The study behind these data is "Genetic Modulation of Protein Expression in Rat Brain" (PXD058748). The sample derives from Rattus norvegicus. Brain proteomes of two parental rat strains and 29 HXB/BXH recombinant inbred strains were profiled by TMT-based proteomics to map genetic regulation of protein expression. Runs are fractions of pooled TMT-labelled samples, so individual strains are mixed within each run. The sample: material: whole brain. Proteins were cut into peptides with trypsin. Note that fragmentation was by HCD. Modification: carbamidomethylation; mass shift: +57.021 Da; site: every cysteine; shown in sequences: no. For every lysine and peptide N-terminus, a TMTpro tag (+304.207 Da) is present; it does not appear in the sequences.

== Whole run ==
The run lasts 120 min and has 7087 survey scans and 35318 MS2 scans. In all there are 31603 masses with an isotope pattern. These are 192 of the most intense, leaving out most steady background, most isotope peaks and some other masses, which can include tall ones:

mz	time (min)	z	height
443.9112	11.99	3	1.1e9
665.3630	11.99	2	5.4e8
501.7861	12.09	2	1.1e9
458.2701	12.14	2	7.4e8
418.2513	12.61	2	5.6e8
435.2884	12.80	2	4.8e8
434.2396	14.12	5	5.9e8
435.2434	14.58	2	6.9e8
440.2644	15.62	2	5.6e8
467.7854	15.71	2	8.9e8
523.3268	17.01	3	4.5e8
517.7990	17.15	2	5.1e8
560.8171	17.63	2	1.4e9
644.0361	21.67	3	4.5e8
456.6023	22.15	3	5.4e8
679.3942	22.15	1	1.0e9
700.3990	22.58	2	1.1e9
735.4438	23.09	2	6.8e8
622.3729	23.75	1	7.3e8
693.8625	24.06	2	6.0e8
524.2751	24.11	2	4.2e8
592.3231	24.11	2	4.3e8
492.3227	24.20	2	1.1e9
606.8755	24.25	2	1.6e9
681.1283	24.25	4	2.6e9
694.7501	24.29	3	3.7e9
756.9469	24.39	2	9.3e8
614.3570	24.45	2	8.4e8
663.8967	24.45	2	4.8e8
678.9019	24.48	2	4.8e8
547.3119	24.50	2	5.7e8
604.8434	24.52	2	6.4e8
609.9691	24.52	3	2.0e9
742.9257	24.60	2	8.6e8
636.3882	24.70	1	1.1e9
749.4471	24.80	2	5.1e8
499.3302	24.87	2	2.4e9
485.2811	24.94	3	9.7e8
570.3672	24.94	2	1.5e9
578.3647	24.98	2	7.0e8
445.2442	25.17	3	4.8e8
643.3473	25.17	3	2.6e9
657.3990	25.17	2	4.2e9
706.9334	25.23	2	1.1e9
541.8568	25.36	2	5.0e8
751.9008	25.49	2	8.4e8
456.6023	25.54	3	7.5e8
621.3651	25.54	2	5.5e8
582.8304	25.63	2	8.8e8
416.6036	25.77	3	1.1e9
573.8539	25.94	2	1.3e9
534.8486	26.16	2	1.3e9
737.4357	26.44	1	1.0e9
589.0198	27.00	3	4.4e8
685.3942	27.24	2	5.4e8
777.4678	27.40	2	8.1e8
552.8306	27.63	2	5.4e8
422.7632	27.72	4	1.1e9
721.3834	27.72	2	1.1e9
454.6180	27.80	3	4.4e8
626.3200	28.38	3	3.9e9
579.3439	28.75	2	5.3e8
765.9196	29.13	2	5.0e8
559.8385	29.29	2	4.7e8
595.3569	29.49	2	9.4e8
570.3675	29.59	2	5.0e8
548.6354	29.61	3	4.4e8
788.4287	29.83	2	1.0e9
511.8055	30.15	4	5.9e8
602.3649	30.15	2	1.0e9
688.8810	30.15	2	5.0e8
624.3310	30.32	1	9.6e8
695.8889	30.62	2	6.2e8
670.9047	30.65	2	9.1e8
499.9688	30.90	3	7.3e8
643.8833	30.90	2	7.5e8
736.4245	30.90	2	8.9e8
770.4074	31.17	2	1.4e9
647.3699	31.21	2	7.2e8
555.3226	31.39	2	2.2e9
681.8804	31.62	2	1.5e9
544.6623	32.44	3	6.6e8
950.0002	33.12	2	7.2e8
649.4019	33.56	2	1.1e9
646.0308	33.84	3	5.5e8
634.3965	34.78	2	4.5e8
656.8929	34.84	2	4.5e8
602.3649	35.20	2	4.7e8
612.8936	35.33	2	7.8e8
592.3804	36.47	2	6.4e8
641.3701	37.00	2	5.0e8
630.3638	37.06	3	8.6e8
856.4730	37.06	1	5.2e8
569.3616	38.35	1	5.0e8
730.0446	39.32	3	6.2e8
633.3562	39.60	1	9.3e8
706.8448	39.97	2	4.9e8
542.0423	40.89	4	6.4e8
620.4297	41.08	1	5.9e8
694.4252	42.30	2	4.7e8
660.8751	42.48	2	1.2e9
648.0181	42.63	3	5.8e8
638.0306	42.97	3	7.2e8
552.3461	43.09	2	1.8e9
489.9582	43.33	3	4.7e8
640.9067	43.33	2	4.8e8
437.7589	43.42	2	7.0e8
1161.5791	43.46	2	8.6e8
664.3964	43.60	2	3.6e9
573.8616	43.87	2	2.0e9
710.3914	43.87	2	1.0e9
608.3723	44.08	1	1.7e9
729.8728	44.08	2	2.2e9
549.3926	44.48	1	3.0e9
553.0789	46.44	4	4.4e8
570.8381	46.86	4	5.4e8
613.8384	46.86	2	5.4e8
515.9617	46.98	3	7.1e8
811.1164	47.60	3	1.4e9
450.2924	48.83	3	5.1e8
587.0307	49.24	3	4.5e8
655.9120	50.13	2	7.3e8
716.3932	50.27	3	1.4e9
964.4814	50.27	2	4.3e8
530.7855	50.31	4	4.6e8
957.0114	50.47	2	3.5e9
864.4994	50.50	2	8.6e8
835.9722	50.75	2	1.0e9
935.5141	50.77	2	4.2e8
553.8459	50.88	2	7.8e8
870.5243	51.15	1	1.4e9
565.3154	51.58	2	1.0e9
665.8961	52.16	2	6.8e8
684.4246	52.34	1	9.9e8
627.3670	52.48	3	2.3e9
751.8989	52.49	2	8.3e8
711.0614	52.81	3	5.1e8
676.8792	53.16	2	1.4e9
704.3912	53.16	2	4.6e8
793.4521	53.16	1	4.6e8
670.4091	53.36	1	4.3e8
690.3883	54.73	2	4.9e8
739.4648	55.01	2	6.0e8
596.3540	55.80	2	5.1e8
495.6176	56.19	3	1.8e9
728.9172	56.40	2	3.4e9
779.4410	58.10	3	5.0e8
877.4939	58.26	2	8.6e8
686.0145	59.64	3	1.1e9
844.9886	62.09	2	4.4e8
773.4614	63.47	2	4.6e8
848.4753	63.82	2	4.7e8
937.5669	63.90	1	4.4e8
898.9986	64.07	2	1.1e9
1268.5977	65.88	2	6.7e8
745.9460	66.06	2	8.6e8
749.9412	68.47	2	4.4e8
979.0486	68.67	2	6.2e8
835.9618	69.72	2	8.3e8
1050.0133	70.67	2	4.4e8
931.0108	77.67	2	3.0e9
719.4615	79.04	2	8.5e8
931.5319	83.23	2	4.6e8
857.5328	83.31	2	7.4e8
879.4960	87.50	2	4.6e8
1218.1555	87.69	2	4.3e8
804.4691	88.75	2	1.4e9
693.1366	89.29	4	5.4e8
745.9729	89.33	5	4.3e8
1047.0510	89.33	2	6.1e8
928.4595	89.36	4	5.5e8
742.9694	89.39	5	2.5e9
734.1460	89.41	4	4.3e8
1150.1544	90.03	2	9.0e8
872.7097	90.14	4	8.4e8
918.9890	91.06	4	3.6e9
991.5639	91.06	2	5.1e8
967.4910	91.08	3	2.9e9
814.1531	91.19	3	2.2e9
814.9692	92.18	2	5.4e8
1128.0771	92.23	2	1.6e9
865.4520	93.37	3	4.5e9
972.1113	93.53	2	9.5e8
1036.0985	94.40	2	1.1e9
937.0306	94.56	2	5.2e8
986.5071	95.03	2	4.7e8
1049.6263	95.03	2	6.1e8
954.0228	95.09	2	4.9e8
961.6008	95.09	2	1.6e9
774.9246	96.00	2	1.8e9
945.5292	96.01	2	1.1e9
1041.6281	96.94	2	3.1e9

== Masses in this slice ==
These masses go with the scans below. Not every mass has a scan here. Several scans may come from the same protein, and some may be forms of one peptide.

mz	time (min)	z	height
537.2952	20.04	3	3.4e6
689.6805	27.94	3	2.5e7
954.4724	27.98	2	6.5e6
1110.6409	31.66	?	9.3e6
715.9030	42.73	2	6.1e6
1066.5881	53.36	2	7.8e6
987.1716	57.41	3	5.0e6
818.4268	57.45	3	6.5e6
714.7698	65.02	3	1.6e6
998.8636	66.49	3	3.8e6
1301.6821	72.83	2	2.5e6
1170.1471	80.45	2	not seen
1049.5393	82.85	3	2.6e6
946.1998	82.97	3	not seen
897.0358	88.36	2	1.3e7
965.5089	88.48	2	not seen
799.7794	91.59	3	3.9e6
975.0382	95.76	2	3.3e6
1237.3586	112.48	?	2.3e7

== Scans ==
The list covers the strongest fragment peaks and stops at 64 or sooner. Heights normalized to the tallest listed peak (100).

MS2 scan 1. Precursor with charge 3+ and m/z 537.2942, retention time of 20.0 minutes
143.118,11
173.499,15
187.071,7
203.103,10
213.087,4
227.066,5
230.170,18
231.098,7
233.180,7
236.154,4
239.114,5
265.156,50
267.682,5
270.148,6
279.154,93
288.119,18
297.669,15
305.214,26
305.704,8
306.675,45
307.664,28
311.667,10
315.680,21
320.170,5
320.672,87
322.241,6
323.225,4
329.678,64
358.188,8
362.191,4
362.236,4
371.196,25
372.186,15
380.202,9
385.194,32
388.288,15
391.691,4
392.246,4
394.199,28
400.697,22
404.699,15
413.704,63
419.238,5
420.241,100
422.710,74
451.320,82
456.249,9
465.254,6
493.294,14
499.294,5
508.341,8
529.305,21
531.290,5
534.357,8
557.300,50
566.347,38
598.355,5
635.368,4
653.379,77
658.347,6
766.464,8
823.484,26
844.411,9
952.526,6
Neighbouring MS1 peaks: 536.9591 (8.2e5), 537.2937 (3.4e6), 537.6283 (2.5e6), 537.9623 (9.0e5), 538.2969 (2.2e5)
Sequence: DHTEGLSDK
Probability: 99%
Next best: none found
From: Metabolism of cobalamin associated A (Mmaa, A0ABK0LT57)
Labelled peaks:
  451.320 y1 +K
  566.347 y2 +D
  653.379 y3 +S
  766.464 y4 +L
  823.484 y5 +G
  952.526 y6 +E
  420.241 b1 +D
  557.300 b2 +H
  279.154 b2 2+
  658.347 b3 +T
  329.678 b3 2+
  394.199 b4 2+ +E
  844.411 b5 +G
  422.710 b5 2+
  635.368 y3-H2O
  270.148 b2-H2O 2+
  320.672 b3-H2O 2+
  385.194 b4-H2O 2+
  413.704 b5-H2O 2+
  392.246 a1
  529.305 a2
  531.290 precursor-H2O 3+
  187.071 internal-EG
  203.103 internal-TE-CO
  213.087 internal-TE-H2O
  231.098 internal-TE
  239.114 internal-HT
  288.119 internal-TEG
  305.214 whole tag

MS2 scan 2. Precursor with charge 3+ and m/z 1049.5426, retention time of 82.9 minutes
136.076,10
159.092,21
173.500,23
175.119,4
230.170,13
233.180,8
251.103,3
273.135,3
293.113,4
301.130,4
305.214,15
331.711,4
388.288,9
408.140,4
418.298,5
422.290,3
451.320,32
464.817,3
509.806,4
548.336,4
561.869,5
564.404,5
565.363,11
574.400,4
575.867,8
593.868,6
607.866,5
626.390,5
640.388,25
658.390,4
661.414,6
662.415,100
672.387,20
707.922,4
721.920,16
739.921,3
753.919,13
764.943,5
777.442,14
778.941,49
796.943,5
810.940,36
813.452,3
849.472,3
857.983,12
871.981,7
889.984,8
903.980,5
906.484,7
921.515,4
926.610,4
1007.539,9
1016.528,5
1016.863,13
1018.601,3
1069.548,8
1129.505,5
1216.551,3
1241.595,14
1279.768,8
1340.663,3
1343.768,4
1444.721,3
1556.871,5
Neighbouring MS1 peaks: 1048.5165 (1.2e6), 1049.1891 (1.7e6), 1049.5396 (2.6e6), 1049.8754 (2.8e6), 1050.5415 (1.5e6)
Sequence: LRPISM(ox)PVEYNWVGDYEDPNK
Probability: 99%
Next best: none found
From: Connector enhancer of kinase suppressor of ras 2 (Cnksr2, Q9Z1T4)
Labelled peaks:
  451.320 y1 +K
  565.363 y2 +N
  662.415 y3 +P
  331.711 y3 2+
  777.442 y4 +D
  906.484 y5 +E
  1069.548 y6 +Y
  1241.595 y8 +GD
  1340.663 y9 +V
  418.298 b1 +L
  574.400 b2 +R
  1018.601 b6
  509.806 b6 2+
  607.866 b8 2+ +PV
  1343.768 b9 +E
  672.387 b9 2+
  753.919 b10 2+ +Y
  810.940 b11 2+ +N
  903.980 b12 2+ +W
  548.336 y2-NH3
  1279.768 b9-CH4SO
  1556.871 b11-CH4SO
  273.135 internal-NW-CO
  293.113 internal-EY
  301.130 internal-NW
  408.140 internal-DYE
  136.076 Imm-Y
  159.092 Imm-W
  305.214 whole tag

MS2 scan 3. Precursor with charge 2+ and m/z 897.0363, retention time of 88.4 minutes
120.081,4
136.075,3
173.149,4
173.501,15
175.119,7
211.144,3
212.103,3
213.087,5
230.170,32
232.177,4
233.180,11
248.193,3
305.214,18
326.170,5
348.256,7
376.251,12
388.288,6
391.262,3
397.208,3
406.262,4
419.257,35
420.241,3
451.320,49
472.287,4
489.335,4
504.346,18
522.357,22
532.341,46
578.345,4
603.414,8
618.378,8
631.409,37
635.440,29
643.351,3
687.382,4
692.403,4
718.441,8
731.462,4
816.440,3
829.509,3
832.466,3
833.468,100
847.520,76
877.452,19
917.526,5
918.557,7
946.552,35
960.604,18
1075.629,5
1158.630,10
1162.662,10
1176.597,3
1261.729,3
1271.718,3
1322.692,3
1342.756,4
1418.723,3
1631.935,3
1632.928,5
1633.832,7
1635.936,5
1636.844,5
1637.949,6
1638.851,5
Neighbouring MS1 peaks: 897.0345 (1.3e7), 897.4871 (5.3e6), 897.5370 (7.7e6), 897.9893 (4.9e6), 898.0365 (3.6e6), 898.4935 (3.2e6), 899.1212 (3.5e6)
Sequence: NLVSDIPDLAK
Probability: 99%
Next best: none found
From: TIAM Rac1 associated GEF 1 (Tiam1, A0ABK0LCY7)
Labelled peaks:
  451.320 y1 +K
  522.357 y2 +A
  635.440 y3 +L
  847.520 y5 +PD
  960.604 y6 +I
  1075.629 y7 +D
  1162.662 y8 +S
  1261.729 y9 +V
  419.257 b1 +N
  532.341 b2 +L
  631.409 b3 +V
  718.441 b4 +S
  833.468 b5 +D
  946.552 b6 +I
  1158.630 b8 +PD
  1271.718 b9 +L
  1342.756 b10 +A
  829.509 y5-H2O
  472.287 y6-NH3 2+
  816.440 b5-NH3
  391.262 a1
  504.346 a2
  603.414 a3
  918.557 a6
  211.144 internal-IP
  213.087 internal-PD
  326.170 internal-DIP
  397.208 internal-PDLA
  305.214 whole tag
Probable co-eluting peptide: ALEIADFSGNPLSR [z=2] - y1 175.119, b2 489.335, b3 618.378, y6 643.351, b4 731.462, y8 877.452, b6 917.526, y11 1176.597, b10 1322.692, y13 1418.723

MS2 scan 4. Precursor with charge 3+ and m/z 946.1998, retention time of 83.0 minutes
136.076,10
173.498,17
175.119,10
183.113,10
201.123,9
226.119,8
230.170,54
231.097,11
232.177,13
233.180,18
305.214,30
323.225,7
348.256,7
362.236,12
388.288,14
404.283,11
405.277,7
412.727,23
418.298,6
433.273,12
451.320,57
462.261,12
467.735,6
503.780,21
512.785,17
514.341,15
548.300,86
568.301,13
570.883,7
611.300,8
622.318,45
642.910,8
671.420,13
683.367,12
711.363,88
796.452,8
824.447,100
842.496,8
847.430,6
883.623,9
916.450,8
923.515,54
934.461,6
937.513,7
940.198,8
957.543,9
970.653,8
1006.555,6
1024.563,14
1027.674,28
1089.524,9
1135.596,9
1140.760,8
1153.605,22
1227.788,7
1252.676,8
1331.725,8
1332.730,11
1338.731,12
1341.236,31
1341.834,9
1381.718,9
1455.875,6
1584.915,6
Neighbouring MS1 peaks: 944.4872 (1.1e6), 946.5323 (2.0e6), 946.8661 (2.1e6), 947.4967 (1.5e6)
Sequence: GADYLVTEVENGGSLGSKK
Probability: 99%
Next best: none found
From: Pyruvate kinase PKM (Pkm, P11980)
Labelled peaks:
  451.320 y1 +K
  883.623 y2 +K
  970.653 y3 +S
  1027.674 y4 +G
  514.341 y4 2+
  1140.760 y5 +L
  570.883 y5 2+
  1227.788 y6 +S
  642.910 y7 2+ +G
  1341.834 y8 +G
  671.420 y8 2+
  1455.875 y9 +N
  1584.915 y10 +E
  842.496 y11 2+ +V
  957.543 y13 2+ +TE
  362.236 b1 +G
  433.273 b2 +A
  548.300 b3 +D
  711.363 b4 +Y
  824.447 b5 +L
  923.515 b6 +V
  1024.563 b7 +T
  1153.605 b8 +E
  1252.676 b9 +V
  1381.718 b10 +E
  1006.555 b7-H2O
  1135.596 b8-H2O
  405.277 a2
  683.367 a4
  796.452 a5
  940.198 precursor-H2O 3+
  183.113 internal-VT-H2O
  201.123 internal-VT
  231.097 internal-TE
  136.076 Imm-Y
  305.214 whole tag

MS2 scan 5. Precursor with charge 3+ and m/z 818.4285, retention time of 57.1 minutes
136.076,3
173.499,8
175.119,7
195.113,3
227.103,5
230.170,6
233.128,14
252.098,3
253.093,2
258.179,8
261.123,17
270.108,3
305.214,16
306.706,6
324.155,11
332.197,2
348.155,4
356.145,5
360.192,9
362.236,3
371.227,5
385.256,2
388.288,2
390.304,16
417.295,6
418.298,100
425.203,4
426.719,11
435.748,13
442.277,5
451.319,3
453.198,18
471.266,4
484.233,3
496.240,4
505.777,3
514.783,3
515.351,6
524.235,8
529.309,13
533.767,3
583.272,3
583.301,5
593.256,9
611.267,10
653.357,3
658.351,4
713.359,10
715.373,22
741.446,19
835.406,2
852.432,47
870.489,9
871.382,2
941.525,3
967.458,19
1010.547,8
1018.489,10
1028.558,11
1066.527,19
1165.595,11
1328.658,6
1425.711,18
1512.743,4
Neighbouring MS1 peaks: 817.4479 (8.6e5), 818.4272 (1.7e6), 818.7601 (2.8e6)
Sequence: LPPEEASPYVVDHGESGPLR
Probability: 99%
Next best: none found
From: SEC24 homolog C, COPII coat complex component (Sec24c, A0A0G2K626)
Labelled peaks:
  175.119 y1 +R
  385.256 y3 +PL
  442.277 y4 +G
  529.309 y5 +S
  658.351 y6 +E
  715.373 y7 +G
  852.432 y8 +H
  426.719 y8 2+
  967.458 y9 +D
  484.233 y9 2+
  1066.527 y10 +V
  533.767 y10 2+
  1165.595 y11 +V
  583.301 y11 2+
  1328.658 y12 +Y
  1425.711 y13 +P
  713.359 y13 2+
  1512.743 y14 +S
  1018.489 y19 2+
  418.298 b1 +L
  515.351 b2 +P
  741.446 b4 +PE
  870.489 b5 +E
  941.525 b6 +A
  1028.558 b7 +S
  835.406 y8-NH3
  1010.547 b7-H2O
  390.304 a1
  195.113 internal-PP
  227.103 internal-PE
  233.128 internal-PY-CO
  253.093 internal-DH
  261.123 internal-PY
  324.155 internal-PPE
  348.155 internal-SPY
  356.145 internal-PEE
  360.192 internal-PYV
  453.198 internal-PPEE
  524.235 internal-PPEEA
  611.267 internal-PPEEAS
  136.076 Imm-Y
  305.214 whole tag

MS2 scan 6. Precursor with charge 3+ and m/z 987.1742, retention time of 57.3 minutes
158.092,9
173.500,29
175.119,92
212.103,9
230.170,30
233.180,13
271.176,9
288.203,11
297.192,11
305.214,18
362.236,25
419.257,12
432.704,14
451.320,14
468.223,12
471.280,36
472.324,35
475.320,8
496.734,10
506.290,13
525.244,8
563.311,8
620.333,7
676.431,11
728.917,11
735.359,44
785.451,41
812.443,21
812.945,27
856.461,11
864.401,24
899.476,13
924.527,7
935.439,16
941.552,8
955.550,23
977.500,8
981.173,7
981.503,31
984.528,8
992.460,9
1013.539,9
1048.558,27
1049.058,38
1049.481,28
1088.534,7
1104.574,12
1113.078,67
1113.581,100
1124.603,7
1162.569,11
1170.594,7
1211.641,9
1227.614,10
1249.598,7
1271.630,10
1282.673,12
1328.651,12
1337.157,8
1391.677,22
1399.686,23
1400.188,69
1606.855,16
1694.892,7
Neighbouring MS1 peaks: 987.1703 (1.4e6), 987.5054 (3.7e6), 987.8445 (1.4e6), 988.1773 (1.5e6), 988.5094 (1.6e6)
Sequence: GGSGGDEAGGISSPGGIASAERPSEALLR
Probability: 99%
Next best: none found
From: A-kinase anchoring protein 17A (Akap17a, F1MAF2)
Labelled peaks:
  175.119 y1 +R
  288.203 y2 +L
  472.324 y4 +AL
  785.451 y7 +PSE
  941.552 y8 +R
  471.280 y8 2+
  812.443 y16 2+
  899.476 y18 2+ +SS
  984.528 y20 2+ +GI
  1048.558 y22 2+ +AG
  1113.078 y23 2+ +E
  1170.594 y24 2+ +D
  1227.614 y26 2+ +GG
  362.236 b1 +G
  419.257 b2 +G
  506.290 b3 +S
  563.311 b4 +G
  620.333 b5 +G
  735.359 b6 +D
  864.401 b7 +E
  935.439 b8 +A
  992.460 b9 +G
  1049.481 b10 +G
  1162.569 b11 +I
  1249.598 b12 +S
  158.092 y1-NH3
  271.176 y2-NH3
  924.527 y8-NH3
  1124.603 y10-NH3
  1211.641 y11-NH3
  1282.673 y12-NH3
  1606.855 y16-NH3
  1104.574 y23-NH3 2+
  981.173 precursor-H2O 3+
  981.503 precursor-NH3 3+
  212.103 internal-PGG
  305.214 whole tag
  812.945 y16 2+ M+1
  1049.058 y22 2+ M+1
  1113.581 y23 2+ M+1

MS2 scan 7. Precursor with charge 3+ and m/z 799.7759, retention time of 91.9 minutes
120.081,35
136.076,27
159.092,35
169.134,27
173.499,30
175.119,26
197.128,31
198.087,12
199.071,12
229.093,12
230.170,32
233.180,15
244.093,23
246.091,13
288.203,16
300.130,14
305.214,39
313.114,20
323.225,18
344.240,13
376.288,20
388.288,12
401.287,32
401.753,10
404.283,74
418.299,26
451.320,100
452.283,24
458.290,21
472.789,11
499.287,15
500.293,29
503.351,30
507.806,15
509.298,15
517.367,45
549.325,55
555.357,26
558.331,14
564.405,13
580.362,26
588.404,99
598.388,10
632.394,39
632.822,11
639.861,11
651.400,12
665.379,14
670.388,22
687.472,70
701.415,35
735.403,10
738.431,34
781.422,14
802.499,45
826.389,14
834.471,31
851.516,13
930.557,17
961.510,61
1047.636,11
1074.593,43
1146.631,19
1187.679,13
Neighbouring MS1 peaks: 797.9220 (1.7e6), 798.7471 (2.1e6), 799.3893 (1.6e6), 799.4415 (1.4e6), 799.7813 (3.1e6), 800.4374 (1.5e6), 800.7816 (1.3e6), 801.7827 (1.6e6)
Sequence: VIAVDQSEILYQAM(ox)DIIR
Probability: 90%
Next best: none found
From: Protein arginine N-methyltransferase 3 (Prmt3, O70467)
Labelled peaks:
  175.119 y1 +R
  288.203 y2 +I
  401.287 y3 +I
  404.283 b1 +V
  517.367 b2 +I
  588.404 b3 +A
  687.472 b4 +V
  802.499 b5 +D
  930.557 b6 +Q
  1146.631 b8 +SE
  499.287 y4-NH3
  670.388 y6-CH4SO
  961.510 y8-CH4SO
  1074.593 y9-CH4SO
  1187.679 y10-CH4SO
  376.288 a1
  136.076 Imm-Y
  305.214 whole tag

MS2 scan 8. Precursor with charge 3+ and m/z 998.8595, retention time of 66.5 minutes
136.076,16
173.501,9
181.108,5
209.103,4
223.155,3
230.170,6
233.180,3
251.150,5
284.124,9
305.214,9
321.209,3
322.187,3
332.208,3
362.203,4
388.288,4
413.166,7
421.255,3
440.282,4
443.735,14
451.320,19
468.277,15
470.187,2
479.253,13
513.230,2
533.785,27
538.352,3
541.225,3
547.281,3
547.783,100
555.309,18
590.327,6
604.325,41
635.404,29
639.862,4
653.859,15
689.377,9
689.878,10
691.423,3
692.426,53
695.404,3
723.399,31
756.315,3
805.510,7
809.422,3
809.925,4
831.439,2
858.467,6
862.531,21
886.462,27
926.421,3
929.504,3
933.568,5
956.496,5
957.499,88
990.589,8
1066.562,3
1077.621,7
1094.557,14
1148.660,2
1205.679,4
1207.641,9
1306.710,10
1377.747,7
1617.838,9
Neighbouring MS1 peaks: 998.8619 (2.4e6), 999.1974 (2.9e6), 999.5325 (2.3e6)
Sequence: YSPAYAHLVAPGEEGASGAGLGPSK
Probability: 90%
Next best: none found
From: Peroxisomal targeting signal 1 receptor (Pex5, Q2M2R8)
Labelled peaks:
  451.320 y1 +K
  538.352 y2 +S
  635.404 y3 +P
  692.426 y4 +G
  805.510 y5 +L
  862.531 y6 +G
  933.568 y7 +A
  990.589 y8 +G
  1077.621 y9 +S
  1148.660 y10 +A
  1205.679 y11 +G
  1617.838 y15
  809.422 y15 2+
  468.277 b1 +Y
  555.309 b2 +S
  723.399 b4 +PA
  886.462 b5 +Y
  957.499 b6 +A
  1094.557 b7 +H
  547.783 b7 2+
  1207.641 b8 +L
  604.325 b8 2+
  1306.710 b9 +V
  653.859 b9 2+
  1377.747 b10 +A
  689.377 b10 2+
  440.282 a1
  695.404 a4
  858.467 a5
  929.504 a6
  1066.562 a7
  181.108 internal-AH-CO
  209.103 internal-AH
  223.155 internal-HL-CO
  251.150 internal-HL
  284.124 internal-PGE
  322.187 internal-AHL
  413.166 internal-PGEE
  421.255 internal-AHLV
  470.187 internal-PGEEG
  541.225 internal-PGEEGA
  136.076 Imm-Y
  305.214 whole tag
  689.878 b10 2+ M+1
  809.925 y15 2+ M+1

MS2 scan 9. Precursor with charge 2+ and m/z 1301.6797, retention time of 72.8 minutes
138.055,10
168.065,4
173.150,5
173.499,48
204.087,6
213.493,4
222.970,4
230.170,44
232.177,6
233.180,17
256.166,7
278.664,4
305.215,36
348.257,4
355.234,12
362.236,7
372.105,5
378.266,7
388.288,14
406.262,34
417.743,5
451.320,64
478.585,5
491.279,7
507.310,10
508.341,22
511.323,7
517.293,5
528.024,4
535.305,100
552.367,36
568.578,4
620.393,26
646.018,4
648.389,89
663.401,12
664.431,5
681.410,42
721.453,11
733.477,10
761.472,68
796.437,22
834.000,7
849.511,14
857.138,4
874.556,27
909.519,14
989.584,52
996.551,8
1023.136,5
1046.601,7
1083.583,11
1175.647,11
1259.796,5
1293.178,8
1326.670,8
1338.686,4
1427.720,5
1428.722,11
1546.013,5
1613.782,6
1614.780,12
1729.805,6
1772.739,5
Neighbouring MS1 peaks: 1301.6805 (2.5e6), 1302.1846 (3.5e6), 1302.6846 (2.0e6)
Sequence: TEILLDGETGGESSLDETK
Probability: 99%
Next best: none found
From: RCG51505, isoform CRA_a (Palm3, A6IYB5)
Labelled peaks:
  451.320 y1 +K
  552.367 y2 +T
  681.410 y3 +E
  796.437 y4 +D
  909.519 y5 +L
  996.551 y6 +S
  1083.583 y7 +S
  1326.670 y10 +GGE
  1427.720 y11 +T
  1613.782 y13 +GE
  406.262 b1 +T
  535.305 b2 +E
  648.389 b3 +I
  761.472 b4 +L
  874.556 b5 +L
  989.584 b6 +D
  1046.601 b7 +G
  1175.647 b8 +E
  663.401 y3-H2O
  517.293 b2-H2O
  378.266 a1
  507.310 a2
  620.393 a3
  733.477 a4
  1293.178 precursor-NH3 2+
  305.215 whole tag

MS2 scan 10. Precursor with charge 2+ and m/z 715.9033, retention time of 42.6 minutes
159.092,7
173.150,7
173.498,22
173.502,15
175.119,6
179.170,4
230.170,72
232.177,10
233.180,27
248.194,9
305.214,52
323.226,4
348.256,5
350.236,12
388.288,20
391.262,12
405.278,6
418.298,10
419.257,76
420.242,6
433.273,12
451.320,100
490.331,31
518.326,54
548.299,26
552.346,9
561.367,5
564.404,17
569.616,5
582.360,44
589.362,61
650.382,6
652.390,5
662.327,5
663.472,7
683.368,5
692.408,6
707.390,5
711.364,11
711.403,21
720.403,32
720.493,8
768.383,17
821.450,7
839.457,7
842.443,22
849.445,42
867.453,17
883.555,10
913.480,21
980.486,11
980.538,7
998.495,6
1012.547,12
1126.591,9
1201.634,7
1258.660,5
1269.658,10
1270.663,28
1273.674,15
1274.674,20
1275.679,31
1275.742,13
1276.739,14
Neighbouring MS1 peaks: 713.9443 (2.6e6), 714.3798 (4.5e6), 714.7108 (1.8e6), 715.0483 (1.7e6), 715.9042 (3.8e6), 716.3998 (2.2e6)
Sequence: NVAMEMK
Probability: 99%
Next best: none found
From: Adenylate cyclase type 1 (Adcy1, A0ABK0LB28)
Labelled peaks:
  451.320 y1 +K
  582.360 y2 +M
  711.403 y3 +E
  842.443 y4 +M
  913.480 y5 +A
  1012.547 y6 +V
  419.257 b1 +N
  518.326 b2 +V
  589.362 b3 +A
  720.403 b4 +M
  849.445 b5 +E
  980.486 b6 +M
  391.262 a1
  490.331 a2
  561.367 a3
  692.408 a4
  821.450 a5
  707.390 precursor-NH3 2+
  305.214 whole tag

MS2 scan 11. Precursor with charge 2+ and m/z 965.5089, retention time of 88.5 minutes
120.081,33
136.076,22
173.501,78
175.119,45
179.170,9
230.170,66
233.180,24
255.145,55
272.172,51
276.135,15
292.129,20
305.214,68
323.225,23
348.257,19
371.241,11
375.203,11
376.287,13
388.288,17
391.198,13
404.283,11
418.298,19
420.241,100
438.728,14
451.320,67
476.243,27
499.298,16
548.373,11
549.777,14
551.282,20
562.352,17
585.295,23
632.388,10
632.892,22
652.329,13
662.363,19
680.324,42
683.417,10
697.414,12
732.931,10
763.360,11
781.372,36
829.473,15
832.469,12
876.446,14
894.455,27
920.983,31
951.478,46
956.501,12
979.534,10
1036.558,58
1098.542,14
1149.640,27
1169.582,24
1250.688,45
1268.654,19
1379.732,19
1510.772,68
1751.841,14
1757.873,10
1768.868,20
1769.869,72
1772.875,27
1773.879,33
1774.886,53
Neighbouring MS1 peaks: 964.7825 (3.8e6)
Sequence: DMETIGFAVYQVPR
Probability: 99%
Next best: none found
From: Calpain-1 catalytic subunit (Capn1, P97571)
Labelled peaks:
  175.119 y1 +R
  272.172 y2 +P
  371.241 y3 +V
  499.298 y4 +Q
  662.363 y5 +Y
  832.469 y7 +AV
  979.534 y8 +F
  1036.558 y9 +G
  1149.640 y10 +I
  1250.688 y11 +T
  1379.732 y12 +E
  1510.772 y13 +M
  420.241 b1 +D
  551.282 b2 +M
  680.324 b3 +E
  781.372 b4 +T
  894.455 b5 +I
  951.478 b6 +G
  1098.542 b7 +F
  1169.582 b8 +A
  1268.654 b9 +V
  255.145 y2-NH3
  763.360 b4-H2O
  876.446 b5-H2O
  652.329 a3
  956.501 precursor-H2O 2+
  276.135 internal-GFA
  292.129 internal-YQ
  375.203 internal-GFAV
  391.198 internal-VYQ
  120.081 Imm-F
  136.076 Imm-Y
  305.214 whole tag

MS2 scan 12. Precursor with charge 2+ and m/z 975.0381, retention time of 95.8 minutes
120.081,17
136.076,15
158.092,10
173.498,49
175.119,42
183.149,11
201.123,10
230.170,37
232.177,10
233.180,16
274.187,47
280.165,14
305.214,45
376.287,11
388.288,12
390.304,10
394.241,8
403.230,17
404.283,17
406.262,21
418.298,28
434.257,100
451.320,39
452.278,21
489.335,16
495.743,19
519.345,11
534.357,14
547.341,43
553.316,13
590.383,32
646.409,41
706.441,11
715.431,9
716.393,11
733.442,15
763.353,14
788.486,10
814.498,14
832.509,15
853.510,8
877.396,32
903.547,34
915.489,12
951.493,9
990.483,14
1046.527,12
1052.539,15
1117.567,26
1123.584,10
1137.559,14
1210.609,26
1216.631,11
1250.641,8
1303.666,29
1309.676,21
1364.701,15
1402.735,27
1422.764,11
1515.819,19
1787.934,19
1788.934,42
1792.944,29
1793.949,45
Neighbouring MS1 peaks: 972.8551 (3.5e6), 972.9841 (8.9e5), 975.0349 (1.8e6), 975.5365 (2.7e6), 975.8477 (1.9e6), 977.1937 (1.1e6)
Sequence: EIVSVAMAQALEEVR
Probability: 99%
Next best: none found
From: Golgin subfamily A member 1 (Golga1, A6JEW1)
Labelled peaks:
  175.119 y1 +R
  274.187 y2 +V
  403.230 y3 +E
  716.393 y6 +ALE
  915.489 y8 +AQ
  1046.527 y9 +M
  1117.567 y10 +A
  1216.631 y11 +V
  1303.666 y12 +S
  1402.735 y13 +V
  1515.819 y14 +I
  434.257 b1 +E
  547.341 b2 +I
  646.409 b3 +V
  733.442 b4 +S
  832.509 b5 +V
  903.547 b6 +A
  158.092 y1-NH3
  715.431 b4-H2O
  814.498 b5-H2O
  406.262 a1
  519.345 a2
  305.214 whole tag

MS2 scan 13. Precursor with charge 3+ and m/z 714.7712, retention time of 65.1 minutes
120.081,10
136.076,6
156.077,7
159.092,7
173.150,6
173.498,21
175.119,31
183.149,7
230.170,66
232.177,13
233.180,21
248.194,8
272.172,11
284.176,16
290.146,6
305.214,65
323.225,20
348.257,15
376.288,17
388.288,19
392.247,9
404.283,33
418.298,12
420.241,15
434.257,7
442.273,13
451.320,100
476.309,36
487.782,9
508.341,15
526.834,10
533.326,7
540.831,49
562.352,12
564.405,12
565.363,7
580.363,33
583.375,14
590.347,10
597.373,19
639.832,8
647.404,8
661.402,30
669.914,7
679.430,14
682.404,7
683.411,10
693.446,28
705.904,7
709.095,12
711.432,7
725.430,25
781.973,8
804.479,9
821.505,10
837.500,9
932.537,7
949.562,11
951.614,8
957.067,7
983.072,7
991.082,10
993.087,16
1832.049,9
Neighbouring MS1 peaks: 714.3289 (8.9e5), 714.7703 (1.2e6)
Sequence: VKDEIQQLEK
Probability: 99%
Next best: none found
From: Coiled-coil domain-containing protein 39 (Ccdc39, D3Z8K2)
Labelled peaks:
  451.320 y1 +K
  580.363 y2 +E
  693.446 y3 +L
  821.505 y4 +Q
  949.562 y5 +Q
  404.283 b1 +V
  951.614 b3 +KD
  476.309 b3 2+
  540.831 b4 2+ +E
  597.373 b5 2+ +I
  661.402 b6 2+ +Q
  725.430 b7 2+ +Q
  781.973 b8 2+ +L
  562.352 y2-H2O
  804.479 y4-NH3
  932.537 y5-NH3
  376.288 a1
  709.095 precursor-NH3 3+
  305.214 whole tag

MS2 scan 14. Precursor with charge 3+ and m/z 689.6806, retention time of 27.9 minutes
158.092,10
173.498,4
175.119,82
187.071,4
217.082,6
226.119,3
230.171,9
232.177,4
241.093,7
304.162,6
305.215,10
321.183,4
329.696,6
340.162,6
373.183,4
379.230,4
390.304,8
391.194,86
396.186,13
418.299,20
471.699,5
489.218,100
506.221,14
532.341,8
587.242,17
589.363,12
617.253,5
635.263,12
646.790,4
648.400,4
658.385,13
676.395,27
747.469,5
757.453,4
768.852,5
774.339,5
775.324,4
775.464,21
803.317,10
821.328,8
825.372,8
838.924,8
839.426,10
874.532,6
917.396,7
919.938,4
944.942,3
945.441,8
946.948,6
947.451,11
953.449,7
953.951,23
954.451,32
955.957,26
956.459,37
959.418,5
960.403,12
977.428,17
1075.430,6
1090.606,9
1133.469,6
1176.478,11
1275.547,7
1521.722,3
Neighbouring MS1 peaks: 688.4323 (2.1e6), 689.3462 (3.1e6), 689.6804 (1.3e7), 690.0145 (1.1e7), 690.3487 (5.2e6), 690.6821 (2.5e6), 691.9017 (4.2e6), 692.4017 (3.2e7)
Sequence: LNGSVVTDGEREDSER
Probability: 99%
Next best: none found
From: Tubulin-specific chaperone cofactor E-like protein (Tbcel, Q5PQJ7)
Labelled peaks:
  175.119 y1 +R
  304.162 y2 +E
  391.194 y3 +S
  506.221 y4 +D
  635.263 y5 +E
  396.186 y6 2+ +R
  977.428 y8 +GE
  489.218 y8 2+
  646.790 y11 2+ +VTD
  825.372 y15 2+
  418.299 b1 +L
  532.341 b2 +N
  589.363 b3 +G
  676.395 b4 +S
  775.464 b5 +V
  874.532 b6 +V
  1090.606 b8 +TD
  838.924 b13 2+
  158.092 y1-NH3
  373.183 y3-H2O
  617.253 y5-H2O
  774.339 y6-NH3
  959.418 y8-H2O
  960.403 y8-NH3
  1075.430 y9-NH3
  1176.478 y10-NH3
  1275.547 y11-NH3
  658.385 b4-H2O
  757.453 b5-H2O
  390.304 a1
  648.400 a4
  747.469 a5
  187.071 internal-GE
  217.082 internal-TD
  305.215 whole tag
  839.426 b13 2+ M+1

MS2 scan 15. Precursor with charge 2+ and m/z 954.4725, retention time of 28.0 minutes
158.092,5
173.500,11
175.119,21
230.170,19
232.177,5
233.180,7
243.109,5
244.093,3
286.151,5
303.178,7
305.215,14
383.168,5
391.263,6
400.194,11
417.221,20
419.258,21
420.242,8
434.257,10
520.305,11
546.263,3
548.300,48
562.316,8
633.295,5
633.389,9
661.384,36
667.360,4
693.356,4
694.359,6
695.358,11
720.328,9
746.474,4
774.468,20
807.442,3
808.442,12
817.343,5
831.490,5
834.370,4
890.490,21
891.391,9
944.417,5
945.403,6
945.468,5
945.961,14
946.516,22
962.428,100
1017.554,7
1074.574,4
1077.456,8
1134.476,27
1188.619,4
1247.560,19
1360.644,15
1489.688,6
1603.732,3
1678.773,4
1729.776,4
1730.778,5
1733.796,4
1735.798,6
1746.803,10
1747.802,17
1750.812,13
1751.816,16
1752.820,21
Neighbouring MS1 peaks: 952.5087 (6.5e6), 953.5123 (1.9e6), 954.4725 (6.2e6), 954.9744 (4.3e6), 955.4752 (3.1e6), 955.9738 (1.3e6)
Sequence: NELLGDAGNSSENQR
Probability: 99%
Next best: none found
From: Isoform 1 of Vesicle transport through interaction with t-SNAREs homolog 1A (Vti1a, Q9JI51-2) (or a close relative)
Labelled peaks:
  175.119 y1 +R
  303.178 y2 +Q
  417.221 y3 +N
  546.263 y4 +E
  633.295 y5 +S
  720.328 y6 +S
  834.370 y7 +N
  891.391 y8 +G
  962.428 y9 +A
  1077.456 y10 +D
  1134.476 y11 +G
  1247.560 y12 +L
  1360.644 y13 +L
  1489.688 y14 +E
  419.258 b1 +N
  548.300 b2 +E
  661.384 b3 +L
  774.468 b4 +L
  831.490 b5 +G
  946.516 b6 +D
  1017.554 b7 +A
  1074.574 b8 +G
  1188.619 b9 +N
  158.092 y1-NH3
  286.151 y2-NH3
  400.194 y3-NH3
  817.343 y7-NH3
  944.417 y9-H2O
  945.403 y9-NH3
  391.263 a1
  520.305 a2
  633.389 a3
  746.474 a4
  945.468 precursor-H2O 2+
  945.961 precursor-NH3 2+
  243.109 internal-NQ
  244.093 internal-EN
  305.215 whole tag

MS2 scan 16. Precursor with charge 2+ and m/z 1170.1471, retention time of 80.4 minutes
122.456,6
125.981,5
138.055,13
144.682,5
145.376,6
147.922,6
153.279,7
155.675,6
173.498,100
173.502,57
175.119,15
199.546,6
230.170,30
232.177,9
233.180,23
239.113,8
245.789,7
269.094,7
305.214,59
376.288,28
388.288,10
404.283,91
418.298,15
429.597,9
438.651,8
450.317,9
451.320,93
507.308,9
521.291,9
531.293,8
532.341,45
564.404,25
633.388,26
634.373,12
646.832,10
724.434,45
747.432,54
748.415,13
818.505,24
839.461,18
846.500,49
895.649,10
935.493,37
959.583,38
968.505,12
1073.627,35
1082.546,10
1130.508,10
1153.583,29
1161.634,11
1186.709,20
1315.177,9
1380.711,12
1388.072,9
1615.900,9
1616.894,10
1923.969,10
Sequence: VQTNVLNIANEDCIK
Probability: 99%
Next best: none found
From: Teneurin transmembrane protein 3 (Tenm3, A0ABK0M886)
Labelled peaks:
  451.320 y1 +K
  564.404 y2 +I
  724.434 y3 +C
  839.461 y4 +D
  968.505 y5 +E
  1082.546 y6 +N
  1153.583 y7 +A
  1380.711 y9 +NI
  404.283 b1 +V
  532.341 b2 +Q
  633.388 b3 +T
  747.432 b4 +N
  846.500 b5 +V
  959.583 b6 +L
  1073.627 b7 +N
  1186.709 b8 +I
  376.288 a1
  818.505 a5
  1161.634 precursor-NH3 2+
  305.214 whole tag

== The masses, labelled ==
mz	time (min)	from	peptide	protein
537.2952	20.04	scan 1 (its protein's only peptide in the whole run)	DHTEGLSDK	Mmaa (rests on one peptide)
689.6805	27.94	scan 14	LNGSVVTDGEREDSER	Tbcel
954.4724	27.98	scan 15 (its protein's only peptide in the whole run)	NELLGDAGNSSENQR	Vti1a (or a close relative) (rests on one peptide)
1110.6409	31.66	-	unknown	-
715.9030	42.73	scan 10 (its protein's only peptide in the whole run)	NVAMEMK	Adcy1 (rests on one peptide)
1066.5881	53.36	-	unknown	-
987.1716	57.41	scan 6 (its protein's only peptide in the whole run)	GGSGGDEAGGISSPGGIASAERPSEALLR	Akap17a (rests on one peptide)
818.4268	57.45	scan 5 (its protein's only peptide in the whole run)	LPPEEASPYVVDHGESGPLR	Sec24c (rests on one peptide)
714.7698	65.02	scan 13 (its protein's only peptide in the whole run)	VKDEIQQLEK	Ccdc39 (rests on one peptide)
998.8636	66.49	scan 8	YSPAYAHLVAPGEEGASGAGLGPSK	Pex5
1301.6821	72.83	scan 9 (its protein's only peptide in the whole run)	TEILLDGETGGESSLDETK	Palm3 (rests on one peptide)
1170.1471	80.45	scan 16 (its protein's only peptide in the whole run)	VQTNVLNIANEDCIK	Tenm3 (rests on one peptide)
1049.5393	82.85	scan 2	LRPISM(ox)PVEYNWVGDYEDPNK	Cnksr2
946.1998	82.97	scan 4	GADYLVTEVENGGSLGSKK	Pkm
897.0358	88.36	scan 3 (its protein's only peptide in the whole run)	NLVSDIPDLAK	Tiam1 (rests on one peptide)
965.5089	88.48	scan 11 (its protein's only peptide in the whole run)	DMETIGFAVYQVPR	Capn1 (rests on one peptide)
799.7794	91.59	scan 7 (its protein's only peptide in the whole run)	VIAVDQSEILYQAM(ox)DIIR	Prmt3 (rests on one peptide)
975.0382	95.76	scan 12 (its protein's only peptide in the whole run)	EIVSVAMAQALEEVR	Golga1 (rests on one peptide)
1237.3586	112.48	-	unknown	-